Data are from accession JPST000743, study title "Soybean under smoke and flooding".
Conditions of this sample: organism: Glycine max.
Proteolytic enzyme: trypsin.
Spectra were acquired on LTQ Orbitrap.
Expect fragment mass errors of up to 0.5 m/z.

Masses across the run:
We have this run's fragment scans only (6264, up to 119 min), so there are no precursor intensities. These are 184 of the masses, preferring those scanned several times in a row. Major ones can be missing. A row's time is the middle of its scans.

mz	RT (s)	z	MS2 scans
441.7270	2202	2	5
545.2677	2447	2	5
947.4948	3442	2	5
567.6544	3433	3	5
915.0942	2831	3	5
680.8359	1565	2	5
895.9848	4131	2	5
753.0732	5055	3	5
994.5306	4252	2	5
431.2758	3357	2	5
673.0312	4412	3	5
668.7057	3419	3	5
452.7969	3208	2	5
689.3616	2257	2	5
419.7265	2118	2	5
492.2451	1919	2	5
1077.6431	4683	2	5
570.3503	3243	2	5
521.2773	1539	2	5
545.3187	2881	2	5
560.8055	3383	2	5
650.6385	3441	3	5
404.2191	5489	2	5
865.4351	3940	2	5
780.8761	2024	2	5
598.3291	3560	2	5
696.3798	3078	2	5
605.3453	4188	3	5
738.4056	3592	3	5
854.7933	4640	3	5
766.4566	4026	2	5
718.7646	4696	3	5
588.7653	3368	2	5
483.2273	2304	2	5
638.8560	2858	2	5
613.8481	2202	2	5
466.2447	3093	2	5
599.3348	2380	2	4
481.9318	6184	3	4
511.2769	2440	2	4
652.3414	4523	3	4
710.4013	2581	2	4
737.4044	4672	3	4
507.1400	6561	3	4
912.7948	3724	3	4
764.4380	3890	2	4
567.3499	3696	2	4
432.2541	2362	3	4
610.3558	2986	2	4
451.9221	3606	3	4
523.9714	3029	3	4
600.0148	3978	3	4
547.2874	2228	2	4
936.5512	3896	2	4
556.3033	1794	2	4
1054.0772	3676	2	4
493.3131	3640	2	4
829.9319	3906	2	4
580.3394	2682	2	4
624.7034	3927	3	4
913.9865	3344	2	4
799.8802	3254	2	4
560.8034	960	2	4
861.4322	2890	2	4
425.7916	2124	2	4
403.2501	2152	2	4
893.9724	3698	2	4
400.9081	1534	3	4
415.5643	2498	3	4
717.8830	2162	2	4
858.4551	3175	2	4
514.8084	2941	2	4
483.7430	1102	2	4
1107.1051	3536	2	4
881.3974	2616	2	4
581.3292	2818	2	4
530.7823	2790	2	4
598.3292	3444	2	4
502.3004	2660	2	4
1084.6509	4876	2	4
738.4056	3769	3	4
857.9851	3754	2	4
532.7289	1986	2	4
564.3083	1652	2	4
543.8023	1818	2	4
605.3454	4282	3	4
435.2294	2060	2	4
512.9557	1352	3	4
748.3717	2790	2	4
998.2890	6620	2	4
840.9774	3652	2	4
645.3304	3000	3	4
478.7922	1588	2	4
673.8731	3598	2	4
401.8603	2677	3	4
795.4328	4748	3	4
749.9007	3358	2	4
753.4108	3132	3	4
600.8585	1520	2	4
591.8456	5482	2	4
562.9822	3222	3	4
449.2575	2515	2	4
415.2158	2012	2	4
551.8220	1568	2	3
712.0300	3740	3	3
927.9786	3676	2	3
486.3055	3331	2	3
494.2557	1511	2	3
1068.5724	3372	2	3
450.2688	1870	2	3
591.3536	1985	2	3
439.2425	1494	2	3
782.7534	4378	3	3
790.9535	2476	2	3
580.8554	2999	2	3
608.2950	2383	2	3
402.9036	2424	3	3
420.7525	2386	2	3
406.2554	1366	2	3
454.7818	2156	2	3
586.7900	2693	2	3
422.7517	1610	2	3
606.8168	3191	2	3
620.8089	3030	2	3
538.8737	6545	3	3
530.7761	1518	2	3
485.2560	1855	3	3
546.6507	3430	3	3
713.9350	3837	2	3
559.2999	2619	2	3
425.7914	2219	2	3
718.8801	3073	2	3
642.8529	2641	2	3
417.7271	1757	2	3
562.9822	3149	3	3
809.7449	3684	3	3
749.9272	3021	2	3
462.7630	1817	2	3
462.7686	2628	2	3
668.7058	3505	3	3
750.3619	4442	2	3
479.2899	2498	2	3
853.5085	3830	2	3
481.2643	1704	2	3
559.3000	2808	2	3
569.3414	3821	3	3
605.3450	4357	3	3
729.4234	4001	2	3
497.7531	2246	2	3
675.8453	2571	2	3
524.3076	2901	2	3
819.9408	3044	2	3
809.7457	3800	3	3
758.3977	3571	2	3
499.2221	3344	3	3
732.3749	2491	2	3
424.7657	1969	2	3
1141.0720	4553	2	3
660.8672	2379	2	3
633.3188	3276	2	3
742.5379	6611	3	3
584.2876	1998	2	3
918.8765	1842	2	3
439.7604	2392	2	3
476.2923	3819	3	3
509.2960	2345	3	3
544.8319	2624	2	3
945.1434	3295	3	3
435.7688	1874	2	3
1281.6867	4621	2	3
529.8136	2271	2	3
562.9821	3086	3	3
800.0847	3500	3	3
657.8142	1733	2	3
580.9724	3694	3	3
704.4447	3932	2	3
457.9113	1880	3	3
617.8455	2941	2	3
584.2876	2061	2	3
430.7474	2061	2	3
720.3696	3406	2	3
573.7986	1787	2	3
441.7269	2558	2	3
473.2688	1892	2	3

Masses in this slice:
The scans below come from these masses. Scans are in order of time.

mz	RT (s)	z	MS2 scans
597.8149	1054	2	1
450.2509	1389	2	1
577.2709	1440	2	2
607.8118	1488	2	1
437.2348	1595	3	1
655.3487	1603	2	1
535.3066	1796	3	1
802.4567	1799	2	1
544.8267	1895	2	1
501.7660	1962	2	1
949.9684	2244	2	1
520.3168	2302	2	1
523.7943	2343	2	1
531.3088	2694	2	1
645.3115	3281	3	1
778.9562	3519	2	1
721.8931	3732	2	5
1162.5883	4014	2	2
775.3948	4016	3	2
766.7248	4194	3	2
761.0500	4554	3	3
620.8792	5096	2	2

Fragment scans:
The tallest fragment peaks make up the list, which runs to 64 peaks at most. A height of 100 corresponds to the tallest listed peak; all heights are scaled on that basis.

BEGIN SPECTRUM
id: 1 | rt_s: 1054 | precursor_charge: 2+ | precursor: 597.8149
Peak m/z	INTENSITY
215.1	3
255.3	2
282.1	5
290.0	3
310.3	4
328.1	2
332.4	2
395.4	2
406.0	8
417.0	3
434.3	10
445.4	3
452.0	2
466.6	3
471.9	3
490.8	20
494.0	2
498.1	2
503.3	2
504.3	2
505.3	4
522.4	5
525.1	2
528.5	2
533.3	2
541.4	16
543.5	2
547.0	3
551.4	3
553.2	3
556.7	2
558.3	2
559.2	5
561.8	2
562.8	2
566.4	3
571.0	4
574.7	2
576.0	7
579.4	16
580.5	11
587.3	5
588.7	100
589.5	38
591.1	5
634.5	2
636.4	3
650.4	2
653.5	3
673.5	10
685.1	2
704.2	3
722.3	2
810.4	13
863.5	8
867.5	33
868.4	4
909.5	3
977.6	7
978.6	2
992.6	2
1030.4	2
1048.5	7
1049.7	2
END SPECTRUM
Call: (ac)-ATIGHNNLNAK - very high, 99%
What each peak is:
- 332.4: y3
- 445.4: y4
- 673.5: y6
- 810.4: y7
- 406.0: y7(2+)
- 867.5: y8
- 434.3: y8(2+)
- 490.8: y9(2+)
- 215.1: b2
- 522.4: b5
- 636.4: b6
- 863.5: b8
- 977.6: b9
- 1048.5: b10
- 310.3: b3-H2O
- 541.4: y10(2+) or y5-H2O
- 588.7: parent-H2O(2+)
- 868.4: y8+i
- 978.6: b9+i
- 1049.7: b10+i

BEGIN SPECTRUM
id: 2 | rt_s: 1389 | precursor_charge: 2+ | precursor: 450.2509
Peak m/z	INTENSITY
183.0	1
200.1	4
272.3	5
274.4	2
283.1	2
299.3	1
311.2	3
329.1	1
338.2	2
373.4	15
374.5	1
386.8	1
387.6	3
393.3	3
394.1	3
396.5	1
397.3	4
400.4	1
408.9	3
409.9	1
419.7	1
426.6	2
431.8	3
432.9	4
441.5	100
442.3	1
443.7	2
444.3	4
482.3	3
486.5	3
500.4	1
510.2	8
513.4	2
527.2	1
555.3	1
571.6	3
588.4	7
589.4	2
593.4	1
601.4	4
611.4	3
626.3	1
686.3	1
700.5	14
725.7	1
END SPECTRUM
Call: QGLDITPR - high, 85% or QGLDLTPR - very low, 15%
Leucine and isoleucine cannot be told apart here.
What each peak is (best match):
- 272.3: y2
- 373.4: y3
- 486.5: y4
- 601.4: y5
- 397.3: b4-NH3
- 510.2: b5-NH3
- 611.4: b6-NH3
- 441.5: parent-H2O(2+)
- 374.5: y3+i

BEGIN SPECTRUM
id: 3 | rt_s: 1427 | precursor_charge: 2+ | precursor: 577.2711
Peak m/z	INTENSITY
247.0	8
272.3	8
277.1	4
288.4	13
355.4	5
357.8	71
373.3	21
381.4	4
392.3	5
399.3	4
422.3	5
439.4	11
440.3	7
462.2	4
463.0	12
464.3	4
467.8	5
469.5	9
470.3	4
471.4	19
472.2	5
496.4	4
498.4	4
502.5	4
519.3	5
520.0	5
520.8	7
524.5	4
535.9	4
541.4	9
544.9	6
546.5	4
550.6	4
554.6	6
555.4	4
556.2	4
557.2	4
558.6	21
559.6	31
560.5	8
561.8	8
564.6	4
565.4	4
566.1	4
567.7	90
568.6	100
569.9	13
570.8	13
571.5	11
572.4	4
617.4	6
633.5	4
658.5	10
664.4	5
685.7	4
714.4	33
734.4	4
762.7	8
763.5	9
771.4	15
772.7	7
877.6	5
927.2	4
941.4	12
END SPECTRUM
Call: EFYPPM(ox)PTR - very high, 98%
What each peak is:
- 373.3: y3
- 617.4: y5
- 714.4: y6
- 357.8: y6(2+)
- 877.6: y7
- 439.4: y7(2+)
- 277.1: b2
- 519.3: b4-H2O
- 763.5: b6-H2O
- 568.6: parent-H2O(2+)

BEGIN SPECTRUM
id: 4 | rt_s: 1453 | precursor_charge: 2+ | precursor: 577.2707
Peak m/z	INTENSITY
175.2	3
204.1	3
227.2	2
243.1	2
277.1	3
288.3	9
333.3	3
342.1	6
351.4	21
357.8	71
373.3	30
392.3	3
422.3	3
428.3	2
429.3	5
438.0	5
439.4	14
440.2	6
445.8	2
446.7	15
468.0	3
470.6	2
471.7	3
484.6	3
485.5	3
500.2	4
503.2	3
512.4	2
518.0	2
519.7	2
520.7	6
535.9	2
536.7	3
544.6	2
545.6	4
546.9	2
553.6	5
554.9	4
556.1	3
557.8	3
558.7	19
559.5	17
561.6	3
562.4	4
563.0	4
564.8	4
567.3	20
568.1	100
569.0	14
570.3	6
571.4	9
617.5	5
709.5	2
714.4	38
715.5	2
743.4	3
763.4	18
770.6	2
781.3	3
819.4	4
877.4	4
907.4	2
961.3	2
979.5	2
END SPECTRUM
Same precursor as scan 3 and at about the same time. Shared peaks include scan 3's b2, y3, y6, y6(2+), y7 and y7(2+).
Call: EFYPPM(ox)PTR - very high, 99%
What each peak is:
- 175.2: y1
- 373.3: y3
- 714.4: y6
- 357.8: y6(2+)
- 877.4: y7
- 439.4: y7(2+)
- 277.1: b2
- 781.3: b6
- 979.5: b8
- 422.3: b3-H2O
- 763.4: b6-H2O
- 568.1: parent-H2O(2+)
- 715.5: y6+i

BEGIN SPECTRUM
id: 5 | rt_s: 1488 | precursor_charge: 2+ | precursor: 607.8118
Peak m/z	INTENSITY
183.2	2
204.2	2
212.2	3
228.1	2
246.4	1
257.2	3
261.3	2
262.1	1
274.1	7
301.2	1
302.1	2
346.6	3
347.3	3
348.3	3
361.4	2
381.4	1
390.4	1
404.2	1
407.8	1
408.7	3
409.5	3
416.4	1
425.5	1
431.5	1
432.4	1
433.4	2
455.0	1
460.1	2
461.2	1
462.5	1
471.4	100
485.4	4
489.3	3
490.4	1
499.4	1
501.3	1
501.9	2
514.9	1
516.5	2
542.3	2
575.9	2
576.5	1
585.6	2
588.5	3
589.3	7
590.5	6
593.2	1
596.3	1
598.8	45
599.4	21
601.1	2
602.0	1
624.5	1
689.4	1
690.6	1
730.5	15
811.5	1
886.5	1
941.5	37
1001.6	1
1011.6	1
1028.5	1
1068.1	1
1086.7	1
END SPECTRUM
Call: WSPNPGATSIGK - very high, 99%
What each peak is:
- 730.5: y8
- 941.5: y10
- 471.4: y10(2+)
- 274.1: b2
- 485.4: b4
- 257.2: b2-NH3
- 598.8: parent-H2O(2+)

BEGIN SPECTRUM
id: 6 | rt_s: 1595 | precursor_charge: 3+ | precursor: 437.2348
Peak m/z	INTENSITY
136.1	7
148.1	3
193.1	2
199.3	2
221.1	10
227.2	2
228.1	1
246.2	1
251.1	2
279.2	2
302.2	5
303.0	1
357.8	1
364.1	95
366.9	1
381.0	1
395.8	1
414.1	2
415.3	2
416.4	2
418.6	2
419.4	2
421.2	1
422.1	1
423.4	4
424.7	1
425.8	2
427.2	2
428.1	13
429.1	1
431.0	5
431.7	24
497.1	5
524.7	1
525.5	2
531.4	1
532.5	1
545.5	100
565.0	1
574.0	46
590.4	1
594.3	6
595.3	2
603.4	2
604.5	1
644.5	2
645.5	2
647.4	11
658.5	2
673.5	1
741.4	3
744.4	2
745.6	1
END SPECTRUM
Call: YGPFIESVNKR - very high, 99%
What each peak is:
- 603.4: y5
- 302.2: y5(2+)
- 423.4: y7(2+)
- 497.1: y8(2+)
- 545.5: y9(2+)
- 364.1: y9(3+)
- 574.0: y10(2+)
- 221.1: b2

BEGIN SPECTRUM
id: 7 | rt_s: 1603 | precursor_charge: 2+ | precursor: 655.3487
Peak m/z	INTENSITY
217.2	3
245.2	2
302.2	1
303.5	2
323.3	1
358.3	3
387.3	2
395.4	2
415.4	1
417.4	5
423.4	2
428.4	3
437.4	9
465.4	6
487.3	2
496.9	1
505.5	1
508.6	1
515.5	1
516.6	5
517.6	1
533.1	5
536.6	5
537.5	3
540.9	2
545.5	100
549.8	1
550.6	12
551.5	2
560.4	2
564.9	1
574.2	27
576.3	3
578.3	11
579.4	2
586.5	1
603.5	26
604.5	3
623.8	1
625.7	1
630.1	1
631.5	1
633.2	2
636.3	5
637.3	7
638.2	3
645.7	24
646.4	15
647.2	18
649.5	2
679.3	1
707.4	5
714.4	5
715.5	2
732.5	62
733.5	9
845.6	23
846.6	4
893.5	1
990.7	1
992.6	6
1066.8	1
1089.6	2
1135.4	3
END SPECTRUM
Same neutral mass as scan 6, in a different charge state and at about the same time. The peaks in common include scan 6's y5, y9(2+) and y10(2+).
Call: YGPFIESVNKR - very high, 99%
What each peak is:
- 417.4: y3
- 516.6: y4
- 603.5: y5
- 732.5: y6
- 845.6: y7
- 992.6: y8
- 545.5: y9(2+)
- 574.2: y10(2+)
- 465.4: b4
- 578.3: b5
- 707.4: b6
- 714.4: y6-H2O
- 437.4: a4
- 646.4: parent-H2O(2+)
- 517.6: y4+i
- 579.4: b5+i
- 604.5: y5+i
- 733.5: y6+i
- 846.6: y7+i

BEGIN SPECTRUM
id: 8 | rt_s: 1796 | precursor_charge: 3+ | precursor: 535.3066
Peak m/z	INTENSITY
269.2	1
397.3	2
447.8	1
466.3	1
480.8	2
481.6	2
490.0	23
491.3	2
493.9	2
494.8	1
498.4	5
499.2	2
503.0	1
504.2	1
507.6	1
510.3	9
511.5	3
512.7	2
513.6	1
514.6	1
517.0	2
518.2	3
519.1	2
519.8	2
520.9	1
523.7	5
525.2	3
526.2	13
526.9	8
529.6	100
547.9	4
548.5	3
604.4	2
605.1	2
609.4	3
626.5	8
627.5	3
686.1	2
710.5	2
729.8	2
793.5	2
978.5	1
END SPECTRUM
Call: KPLSVTPGNTVLYSK - very high, 99%
What each peak is:
- 397.3: y3
- 510.3: y4
- 710.5: y6
- 490.0: y9(2+)
- 626.5: b6
- 498.4: b10(2+)
- 547.9: b11(2+)
- 529.6: parent-H2O(3+)
- 511.5: y4+i
- 627.5: b6+i

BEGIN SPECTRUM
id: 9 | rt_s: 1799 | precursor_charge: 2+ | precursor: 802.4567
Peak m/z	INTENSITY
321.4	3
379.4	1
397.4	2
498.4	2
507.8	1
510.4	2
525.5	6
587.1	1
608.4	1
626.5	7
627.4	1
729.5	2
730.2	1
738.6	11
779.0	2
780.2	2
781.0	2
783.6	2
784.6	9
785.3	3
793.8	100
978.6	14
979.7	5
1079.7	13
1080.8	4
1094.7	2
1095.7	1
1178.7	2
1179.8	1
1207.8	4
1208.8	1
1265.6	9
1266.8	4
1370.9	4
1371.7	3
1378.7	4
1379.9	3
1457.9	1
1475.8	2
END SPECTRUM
The same neutral mass as scan 8, at another charge and at about the same time. The peaks in common include scan 8's b6, y3 and y4.
Call: KPLSVTPGNTVLYSK - very high, 99%
What each peak is:
- 397.4: y3
- 510.4: y4
- 978.6: y9
- 1079.7: y10
- 1178.7: y11
- 1265.6: y12
- 1378.7: y13
- 738.6: y14(2+)
- 525.5: b5
- 626.5: b6
- 1094.7: b11
- 1207.8: b12
- 1370.9: b13
- 321.4: b3-H2O
- 608.4: b6-H2O
- 793.8: parent-H2O(2+)
- 627.4: b6+i
- 979.7: y9+i
- 1080.8: y10+i
- 1095.7: b11+i
- 1208.8: b12+i
- 1371.7: b13+i
- 1379.9: y13+i

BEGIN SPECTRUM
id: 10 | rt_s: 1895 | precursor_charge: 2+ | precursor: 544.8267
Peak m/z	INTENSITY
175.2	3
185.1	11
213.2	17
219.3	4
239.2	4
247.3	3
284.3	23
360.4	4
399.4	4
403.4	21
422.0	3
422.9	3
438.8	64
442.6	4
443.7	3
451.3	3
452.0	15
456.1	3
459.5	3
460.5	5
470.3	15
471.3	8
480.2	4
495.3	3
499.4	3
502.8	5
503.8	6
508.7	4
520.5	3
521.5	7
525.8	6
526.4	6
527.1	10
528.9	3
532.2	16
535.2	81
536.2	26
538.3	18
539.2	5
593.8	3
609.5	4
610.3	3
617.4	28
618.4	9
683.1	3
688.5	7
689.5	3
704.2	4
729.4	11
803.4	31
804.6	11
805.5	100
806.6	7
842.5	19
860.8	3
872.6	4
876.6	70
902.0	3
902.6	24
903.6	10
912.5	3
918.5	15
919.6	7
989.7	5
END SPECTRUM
Call: LVAPVYTAVR - high, 90%
What each peak is:
- 175.2: y1
- 609.5: y5
- 805.5: y7
- 403.4: y7(2+)
- 876.6: y8
- 438.8: y8(2+)
- 213.2: b2
- 284.3: b3
- 185.1: a2
- 806.6: y7+i

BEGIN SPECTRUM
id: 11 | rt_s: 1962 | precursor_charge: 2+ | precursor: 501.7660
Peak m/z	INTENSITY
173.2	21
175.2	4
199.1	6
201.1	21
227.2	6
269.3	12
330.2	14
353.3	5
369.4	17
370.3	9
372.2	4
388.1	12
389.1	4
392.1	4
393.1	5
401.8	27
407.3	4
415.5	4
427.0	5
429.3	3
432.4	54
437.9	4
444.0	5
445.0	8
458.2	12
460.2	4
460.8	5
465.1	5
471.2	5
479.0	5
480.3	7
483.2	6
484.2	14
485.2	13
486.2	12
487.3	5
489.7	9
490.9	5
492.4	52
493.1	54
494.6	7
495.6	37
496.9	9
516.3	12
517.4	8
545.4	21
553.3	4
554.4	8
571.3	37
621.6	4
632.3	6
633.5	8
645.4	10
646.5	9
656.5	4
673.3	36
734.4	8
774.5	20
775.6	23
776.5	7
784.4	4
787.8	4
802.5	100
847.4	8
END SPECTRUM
Call: SLEQIYLH - very high, 99%
What each peak is:
- 269.3: y2
- 432.4: y3
- 545.4: y4
- 673.3: y5
- 802.5: y6
- 401.8: y6(2+)
- 201.1: b2
- 330.2: b3
- 458.2: b4
- 571.3: b5
- 734.4: b6
- 847.4: b7
- 784.4: y6-H2O
- 553.3: b5-H2O
- 554.4: b5-NH3
- 173.2: a2
- 493.1: parent-H2O(2+)

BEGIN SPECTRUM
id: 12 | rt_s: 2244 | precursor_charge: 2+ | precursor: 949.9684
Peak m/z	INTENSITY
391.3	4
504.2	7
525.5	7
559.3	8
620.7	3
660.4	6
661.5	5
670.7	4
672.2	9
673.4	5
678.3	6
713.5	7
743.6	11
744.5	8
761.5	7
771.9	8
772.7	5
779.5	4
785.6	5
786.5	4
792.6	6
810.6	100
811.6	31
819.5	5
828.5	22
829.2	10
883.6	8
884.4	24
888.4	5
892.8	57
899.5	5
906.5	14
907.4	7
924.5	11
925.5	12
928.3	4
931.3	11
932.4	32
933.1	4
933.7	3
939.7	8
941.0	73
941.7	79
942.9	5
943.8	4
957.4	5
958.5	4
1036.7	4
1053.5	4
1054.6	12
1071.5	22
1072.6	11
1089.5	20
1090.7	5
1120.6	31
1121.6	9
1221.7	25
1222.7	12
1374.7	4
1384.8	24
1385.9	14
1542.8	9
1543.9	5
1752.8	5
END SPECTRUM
Call: DQIGTYTYFPSTQLHK - very high, 99%
What each peak is:
- 525.5: y4
- 713.5: y6
- 810.6: y7
- 957.4: y8
- 1120.6: y9
- 1221.7: y10
- 1384.8: y11
- 743.6: y12(2+)
- 1542.8: y13
- 771.9: y13(2+)
- 828.5: y14(2+)
- 892.8: y15(2+)
- 678.3: b6
- 779.5: b7
- 1089.5: b9
- 1374.7: b12
- 1752.8: b15
- 792.6: y7-H2O
- 939.7: y8-H2O
- 819.5: y14-H2O(2+)
- 883.6: y15-H2O(2+)
- 660.4: b6-H2O
- 761.5: b7-H2O
- 924.5: b8-H2O
- 925.5: b8-NH3
- 1071.5: b9-H2O
- 941.0: parent-H2O(2+)
- 811.6: y7+i
- 1072.6: b9-H2O+i
- 1090.7: b9+i
- 1121.6: y9+i
- 1222.7: y10+i
- 1385.9: y11+i
- 1543.9: y13+i

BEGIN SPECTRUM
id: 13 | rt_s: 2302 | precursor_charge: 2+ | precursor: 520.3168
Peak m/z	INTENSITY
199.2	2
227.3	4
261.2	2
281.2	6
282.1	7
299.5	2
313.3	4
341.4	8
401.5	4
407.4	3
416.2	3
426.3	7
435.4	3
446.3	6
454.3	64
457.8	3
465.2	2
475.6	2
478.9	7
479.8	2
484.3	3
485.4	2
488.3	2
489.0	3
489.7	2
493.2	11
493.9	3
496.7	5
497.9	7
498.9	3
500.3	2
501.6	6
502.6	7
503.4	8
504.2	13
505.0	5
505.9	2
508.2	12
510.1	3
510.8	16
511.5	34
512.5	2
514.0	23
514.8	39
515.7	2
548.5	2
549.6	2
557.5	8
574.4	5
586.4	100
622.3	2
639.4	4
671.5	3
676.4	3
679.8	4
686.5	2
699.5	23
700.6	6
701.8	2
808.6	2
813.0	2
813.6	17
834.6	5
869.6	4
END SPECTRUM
Call: GLGLIPGTVGR - very high, 98%
What each peak is:
- 586.4: y6
- 699.5: y7
- 869.6: y9
- 454.3: b5
- 511.5: parent-H2O(2+)
- 700.6: y7+i

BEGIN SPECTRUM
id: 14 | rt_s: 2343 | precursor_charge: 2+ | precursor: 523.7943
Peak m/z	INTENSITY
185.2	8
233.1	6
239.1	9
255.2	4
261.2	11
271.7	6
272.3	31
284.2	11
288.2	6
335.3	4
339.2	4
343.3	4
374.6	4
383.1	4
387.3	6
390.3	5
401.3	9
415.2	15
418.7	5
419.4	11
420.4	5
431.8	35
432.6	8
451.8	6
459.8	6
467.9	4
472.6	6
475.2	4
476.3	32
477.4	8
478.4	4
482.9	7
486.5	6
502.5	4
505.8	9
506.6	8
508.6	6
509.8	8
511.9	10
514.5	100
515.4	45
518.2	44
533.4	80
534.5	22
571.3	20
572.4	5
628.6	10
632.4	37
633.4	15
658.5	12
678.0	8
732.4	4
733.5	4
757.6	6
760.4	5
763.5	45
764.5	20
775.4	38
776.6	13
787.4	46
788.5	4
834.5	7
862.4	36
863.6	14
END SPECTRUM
Call: IAVMVGGFPR - very high, 99%
What each peak is:
- 272.3: y2
- 419.4: y3
- 476.3: y4
- 533.4: y5
- 632.4: y6
- 763.5: y7
- 862.4: y8
- 431.8: y8(2+)
- 185.2: b2
- 284.2: b3
- 415.2: b4
- 571.3: b6
- 628.6: b7
- 775.4: b8
- 255.2: y2-NH3
- 401.3: y3-H2O
- 757.6: b8-H2O
- 387.3: a4
- 477.4: y4+i
- 534.5: y5+i
- 572.4: b6+i
- 633.4: y6+i
- 764.5: y7+i
- 776.6: b8+i

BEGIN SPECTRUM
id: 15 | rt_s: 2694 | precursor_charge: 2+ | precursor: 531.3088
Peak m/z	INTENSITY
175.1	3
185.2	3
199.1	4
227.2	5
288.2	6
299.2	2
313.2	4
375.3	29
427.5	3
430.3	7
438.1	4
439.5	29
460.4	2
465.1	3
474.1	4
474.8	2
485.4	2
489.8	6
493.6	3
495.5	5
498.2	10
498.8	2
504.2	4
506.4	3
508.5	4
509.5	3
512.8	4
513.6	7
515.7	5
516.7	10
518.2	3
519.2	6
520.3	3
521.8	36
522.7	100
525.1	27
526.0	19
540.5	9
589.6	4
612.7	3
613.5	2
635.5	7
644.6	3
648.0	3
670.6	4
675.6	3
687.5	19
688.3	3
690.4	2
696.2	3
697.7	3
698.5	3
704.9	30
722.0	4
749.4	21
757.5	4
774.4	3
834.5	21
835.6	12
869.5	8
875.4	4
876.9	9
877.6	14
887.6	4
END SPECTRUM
Call: ALQNLFSIR - very high, 99%
What each peak is:
- 175.1: y1
- 288.2: y2
- 375.3: y3
- 635.5: y5
- 749.4: y6
- 877.6: y7
- 439.5: y7(2+)
- 185.2: b2
- 313.2: b3
- 687.5: b6
- 774.4: b7
- 887.6: b8
- 757.5: b7-NH3
- 869.5: b8-H2O
- 522.7: parent-H2O(2+)
- 688.3: b6+i

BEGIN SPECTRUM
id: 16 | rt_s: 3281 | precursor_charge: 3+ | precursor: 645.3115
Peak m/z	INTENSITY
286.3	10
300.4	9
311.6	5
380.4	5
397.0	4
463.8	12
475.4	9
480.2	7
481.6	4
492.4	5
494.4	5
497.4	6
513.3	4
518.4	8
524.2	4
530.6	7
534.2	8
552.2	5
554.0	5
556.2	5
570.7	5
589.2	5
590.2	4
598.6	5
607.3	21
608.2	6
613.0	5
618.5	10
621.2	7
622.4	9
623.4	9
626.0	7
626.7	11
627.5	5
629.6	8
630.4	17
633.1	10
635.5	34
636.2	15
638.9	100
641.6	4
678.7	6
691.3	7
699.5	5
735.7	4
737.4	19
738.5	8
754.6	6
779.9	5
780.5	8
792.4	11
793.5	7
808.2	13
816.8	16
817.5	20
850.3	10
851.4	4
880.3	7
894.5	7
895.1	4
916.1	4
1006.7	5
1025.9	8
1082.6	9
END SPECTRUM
Call: IWDHSDGSLAIDFYHR selected as M+2 - high, 90%
What each peak is:
- 475.4: y3
- 622.4: y4
- 737.4: y5
- 850.3: y6
- 816.8: y14(2+)
- 607.3: y15(3+)
- 300.4: b2
- 754.6: b6
- 1082.6: b10
- 808.2: y14-H2O(2+)
- 638.9: parent-H2O(3+)
- 738.5: y5+i
- 851.4: y6+i

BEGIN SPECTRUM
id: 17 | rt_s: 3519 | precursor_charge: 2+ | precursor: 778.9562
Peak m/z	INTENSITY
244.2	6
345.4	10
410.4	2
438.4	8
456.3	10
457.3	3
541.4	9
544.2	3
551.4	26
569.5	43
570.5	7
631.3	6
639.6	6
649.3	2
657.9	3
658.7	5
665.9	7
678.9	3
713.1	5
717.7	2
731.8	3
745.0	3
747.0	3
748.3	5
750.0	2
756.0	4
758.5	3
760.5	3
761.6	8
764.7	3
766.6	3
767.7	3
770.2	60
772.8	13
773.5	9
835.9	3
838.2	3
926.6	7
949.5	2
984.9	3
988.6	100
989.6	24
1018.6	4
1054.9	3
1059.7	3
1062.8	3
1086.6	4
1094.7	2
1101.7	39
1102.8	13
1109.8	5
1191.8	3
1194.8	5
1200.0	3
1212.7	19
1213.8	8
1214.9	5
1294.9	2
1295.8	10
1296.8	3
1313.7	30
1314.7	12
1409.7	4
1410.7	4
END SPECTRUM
Call: AGITILPLFSQATPK - very high, 99%
What each peak is:
- 244.2: y2
- 345.4: y3
- 544.2: y5
- 631.3: y6
- 988.6: y9
- 1101.7: y10
- 456.3: b5
- 569.5: b6
- 926.6: b9
- 1212.7: b12
- 1313.7: b13
- 760.5: y7-H2O
- 438.4: b5-H2O
- 761.6: b8-H2O
- 1194.8: b12-H2O
- 1295.8: b13-H2O
- 541.4: a6
- 551.4: b6-H2O or y10(2+)
- 770.2: parent-H2O(2+)
- 457.3: b5+i
- 570.5: b6+i
- 989.6: y9+i
- 1102.8: y10+i
- 1213.8: b12+i
- 1314.7: b13+i

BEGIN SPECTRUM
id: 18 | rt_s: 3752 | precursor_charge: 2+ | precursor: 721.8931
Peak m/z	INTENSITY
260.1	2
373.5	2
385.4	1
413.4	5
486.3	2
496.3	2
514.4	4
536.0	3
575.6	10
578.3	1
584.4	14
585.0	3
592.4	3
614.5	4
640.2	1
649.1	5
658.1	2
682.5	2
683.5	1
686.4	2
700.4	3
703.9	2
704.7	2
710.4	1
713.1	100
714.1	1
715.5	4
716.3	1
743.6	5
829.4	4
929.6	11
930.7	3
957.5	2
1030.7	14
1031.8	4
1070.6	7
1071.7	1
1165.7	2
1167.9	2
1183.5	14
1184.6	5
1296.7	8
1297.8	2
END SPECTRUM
Call: AGFHTWEQLILK - very high, 99%
What each peak is:
- 260.1: y2
- 614.5: y5
- 743.6: y6
- 929.6: y7
- 1030.7: y8
- 584.4: y9(2+)
- 658.1: y10(2+)
- 686.4: y11(2+)
- 413.4: b4
- 514.4: b5
- 700.4: b6
- 829.4: b7
- 957.5: b8
- 1070.6: b9
- 1183.5: b10
- 592.4: b10(2+)
- 1296.7: b11
- 575.6: y9-H2O(2+)
- 496.3: b5-H2O
- 713.1: parent-H2O(2+)
- 930.7: y7+i
- 1031.8: y8+i
- 1071.7: b9+i
- 1184.6: b10+i

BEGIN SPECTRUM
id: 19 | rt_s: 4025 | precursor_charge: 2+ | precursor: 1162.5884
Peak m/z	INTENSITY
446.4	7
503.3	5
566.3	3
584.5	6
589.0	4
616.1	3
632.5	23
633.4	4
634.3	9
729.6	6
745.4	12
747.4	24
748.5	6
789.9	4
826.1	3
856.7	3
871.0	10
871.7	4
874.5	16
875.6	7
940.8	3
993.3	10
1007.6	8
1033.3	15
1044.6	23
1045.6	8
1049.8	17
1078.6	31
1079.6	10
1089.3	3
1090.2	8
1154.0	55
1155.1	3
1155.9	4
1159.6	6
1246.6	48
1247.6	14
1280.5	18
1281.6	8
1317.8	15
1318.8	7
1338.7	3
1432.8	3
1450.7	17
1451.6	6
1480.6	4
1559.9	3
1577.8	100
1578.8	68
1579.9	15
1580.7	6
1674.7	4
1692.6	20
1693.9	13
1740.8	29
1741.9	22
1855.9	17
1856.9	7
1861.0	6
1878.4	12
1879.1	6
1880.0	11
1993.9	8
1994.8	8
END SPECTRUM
Call: LLIEDYPYASDGLEIWDAIK - very high, 99%
What each peak is:
- 446.4: y4
- 632.5: y5
- 745.4: y6
- 874.5: y7
- 1044.6: y9
- 1159.6: y10
- 1246.6: y11
- 1317.8: y12
- 1577.8: y14
- 1740.8: y15
- 871.0: y15(2+)
- 1855.9: y16
- 993.3: y17(2+)
- 1049.8: y18(2+)
- 584.5: b5
- 747.4: b6
- 1007.6: b8
- 1078.6: b9
- 1280.5: b11
- 1450.7: b13
- 1879.1: b16
- 1993.9: b17
- 1559.9: y14-H2O
- 566.3: b5-H2O
- 1432.8: b13-H2O
- 1674.7: b15-H2O
- 1861.0: b16-H2O
- 1154.0: parent-H2O(2+)
- 633.4: y5+i
- 748.5: b6+i
- 875.6: y7+i
- 1045.6: y9+i
- 1079.6: b9+i
- 1247.6: y11+i
- 1281.6: b11+i
- 1318.8: y12+i
- 1451.6: b13+i
- 1578.8: y14+i
- 1741.9: y15+i
- 1856.9: y16+i
- 1994.8: b17+i

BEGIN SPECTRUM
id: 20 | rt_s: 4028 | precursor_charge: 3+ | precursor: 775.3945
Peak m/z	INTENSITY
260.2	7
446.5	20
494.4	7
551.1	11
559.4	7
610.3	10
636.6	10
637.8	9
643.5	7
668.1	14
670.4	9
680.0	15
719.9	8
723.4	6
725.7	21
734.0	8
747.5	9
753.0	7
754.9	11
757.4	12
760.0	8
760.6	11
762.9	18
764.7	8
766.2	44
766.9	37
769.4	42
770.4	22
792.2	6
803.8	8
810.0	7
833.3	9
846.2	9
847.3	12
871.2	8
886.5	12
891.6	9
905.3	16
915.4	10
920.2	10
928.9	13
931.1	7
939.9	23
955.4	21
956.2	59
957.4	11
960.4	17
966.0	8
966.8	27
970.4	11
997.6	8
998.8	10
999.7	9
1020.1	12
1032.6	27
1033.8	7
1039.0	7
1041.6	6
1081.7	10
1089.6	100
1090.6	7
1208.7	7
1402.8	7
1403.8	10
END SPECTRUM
The same neutral mass as scan 19, in a different charge state and at about the same time. Recurring here: scan 19's b6, y4 and y15(2+).
Call: LLIEDYPYASDGLEIWDAIK - moderate, 75%
What each peak is:
- 260.2: y2
- 446.5: y4
- 494.4: y8(2+)
- 871.2: y15(2+)
- 928.9: y16(2+)
- 747.5: b6
- 725.7: b13(2+)
- 847.3: b15(2+)
- 939.9: b16(2+)
- 997.6: b17(2+)
- 1089.6: b19(2+)
- 931.1: b16-H2O(2+)
- 769.4: parent-H2O(3+)

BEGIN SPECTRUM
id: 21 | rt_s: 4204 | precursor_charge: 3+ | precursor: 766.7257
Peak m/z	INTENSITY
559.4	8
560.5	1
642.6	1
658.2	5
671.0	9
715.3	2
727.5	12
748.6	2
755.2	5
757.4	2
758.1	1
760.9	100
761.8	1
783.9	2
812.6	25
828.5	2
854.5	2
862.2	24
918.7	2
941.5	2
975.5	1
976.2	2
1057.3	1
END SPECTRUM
Call: QGYNIVGIIGDQWSDLLGGHR - very high, 99%
What each peak is:
- 671.0: y12(2+)
- 727.5: y13(2+)
- 812.6: y15(2+)
- 862.2: y16(2+)
- 918.7: y17(2+)
- 559.4: b5-NH3
- 658.2: b6-NH3
- 828.5: b8-NH3
- 757.4: b14-H2O(2+)
- 760.9: parent-H2O(3+)
- 560.5: b5-NH3+i

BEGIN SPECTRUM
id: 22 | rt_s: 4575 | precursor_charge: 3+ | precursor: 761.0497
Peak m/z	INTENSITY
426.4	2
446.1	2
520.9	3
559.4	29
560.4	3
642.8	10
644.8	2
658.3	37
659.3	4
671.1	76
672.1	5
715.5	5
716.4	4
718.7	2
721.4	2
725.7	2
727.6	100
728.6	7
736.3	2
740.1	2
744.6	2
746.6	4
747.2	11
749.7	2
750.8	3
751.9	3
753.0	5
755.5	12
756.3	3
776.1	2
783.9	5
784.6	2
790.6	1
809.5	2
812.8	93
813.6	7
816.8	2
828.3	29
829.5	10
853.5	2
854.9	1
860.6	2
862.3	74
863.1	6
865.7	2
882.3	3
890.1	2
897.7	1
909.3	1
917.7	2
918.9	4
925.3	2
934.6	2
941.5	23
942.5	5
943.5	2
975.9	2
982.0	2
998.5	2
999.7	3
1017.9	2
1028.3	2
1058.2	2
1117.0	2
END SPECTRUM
Compared with scan 21, the neutral mass is about 17.03 Da lighter. Recurring here: scan 21's y12(2+), y13(2+), y15(2+) and y16(2+).
Call: (pyro)-QGYNIVGIIGDQWSDLLGGHR - very high, 99%
What each peak is:
- 426.4: y4
- 642.8: y11(2+)
- 671.1: y12(2+)
- 727.6: y13(2+)
- 783.9: y14(2+)
- 812.8: y15(2+)
- 862.3: y16(2+)
- 559.4: b5
- 658.3: b6
- 715.5: b7
- 828.3: b8
- 941.5: b9
- 998.5: b10
- 560.4: b5+i
- 659.3: b6+i
- 829.5: b8+i
- 942.5: b9+i

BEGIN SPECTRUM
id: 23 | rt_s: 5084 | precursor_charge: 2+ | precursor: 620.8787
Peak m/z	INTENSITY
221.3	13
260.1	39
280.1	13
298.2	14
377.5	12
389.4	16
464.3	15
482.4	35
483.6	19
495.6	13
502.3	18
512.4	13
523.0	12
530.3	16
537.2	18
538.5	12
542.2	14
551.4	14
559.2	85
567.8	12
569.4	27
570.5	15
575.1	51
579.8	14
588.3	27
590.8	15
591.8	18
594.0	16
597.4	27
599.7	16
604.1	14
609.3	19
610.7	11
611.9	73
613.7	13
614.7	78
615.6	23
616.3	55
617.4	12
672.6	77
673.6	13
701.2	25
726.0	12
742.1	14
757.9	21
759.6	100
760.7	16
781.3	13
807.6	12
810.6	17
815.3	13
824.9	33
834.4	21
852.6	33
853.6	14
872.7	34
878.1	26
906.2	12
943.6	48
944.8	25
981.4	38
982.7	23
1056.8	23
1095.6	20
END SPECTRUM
Call: PSIALSGILEIK - very high, 99%
What each peak is:
- 260.1: y2
- 389.4: y3
- 502.3: y4
- 672.6: y6
- 759.6: y7
- 872.7: y8
- 943.6: y9
- 1056.8: y10
- 298.2: b3
- 482.4: b5
- 569.4: b6
- 852.6: b9
- 597.4: y5-H2O
- 280.1: b3-H2O
- 464.3: b5-H2O
- 551.4: b6-H2O
- 611.9: parent-H2O(2+)
- 673.6: y6+i
- 760.7: y7+i
- 853.6: b9+i

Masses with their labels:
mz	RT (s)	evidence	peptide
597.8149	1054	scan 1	(ac)-ATIGHNNLNAK
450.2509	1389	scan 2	QGLDITPR
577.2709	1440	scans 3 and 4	EFYPPM(ox)PTR
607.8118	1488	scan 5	WSPNPGATSIGK
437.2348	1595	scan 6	YGPFIESVNKR
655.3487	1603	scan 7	YGPFIESVNKR
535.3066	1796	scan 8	KPLSVTPGNTVLYSK
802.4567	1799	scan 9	KPLSVTPGNTVLYSK
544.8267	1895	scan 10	LVAPVYTAVR
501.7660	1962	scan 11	SLEQIYLH
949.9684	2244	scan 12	DQIGTYTYFPSTQLHK
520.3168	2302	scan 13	GLGLIPGTVGR
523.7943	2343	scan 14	IAVMVGGFPR
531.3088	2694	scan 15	ALQNLFSIR
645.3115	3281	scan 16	IWDHSDGSLAIDFYHR selected as M+2
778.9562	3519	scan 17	AGITILPLFSQATPK
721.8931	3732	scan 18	AGFHTWEQLILK
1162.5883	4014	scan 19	LLIEDYPYASDGLEIWDAIK
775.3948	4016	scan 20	LLIEDYPYASDGLEIWDAIK (uncertain)
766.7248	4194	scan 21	QGYNIVGIIGDQWSDLLGGHR
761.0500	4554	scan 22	(pyro)-QGYNIVGIIGDQWSDLLGGHR
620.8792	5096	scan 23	PSIALSGILEIK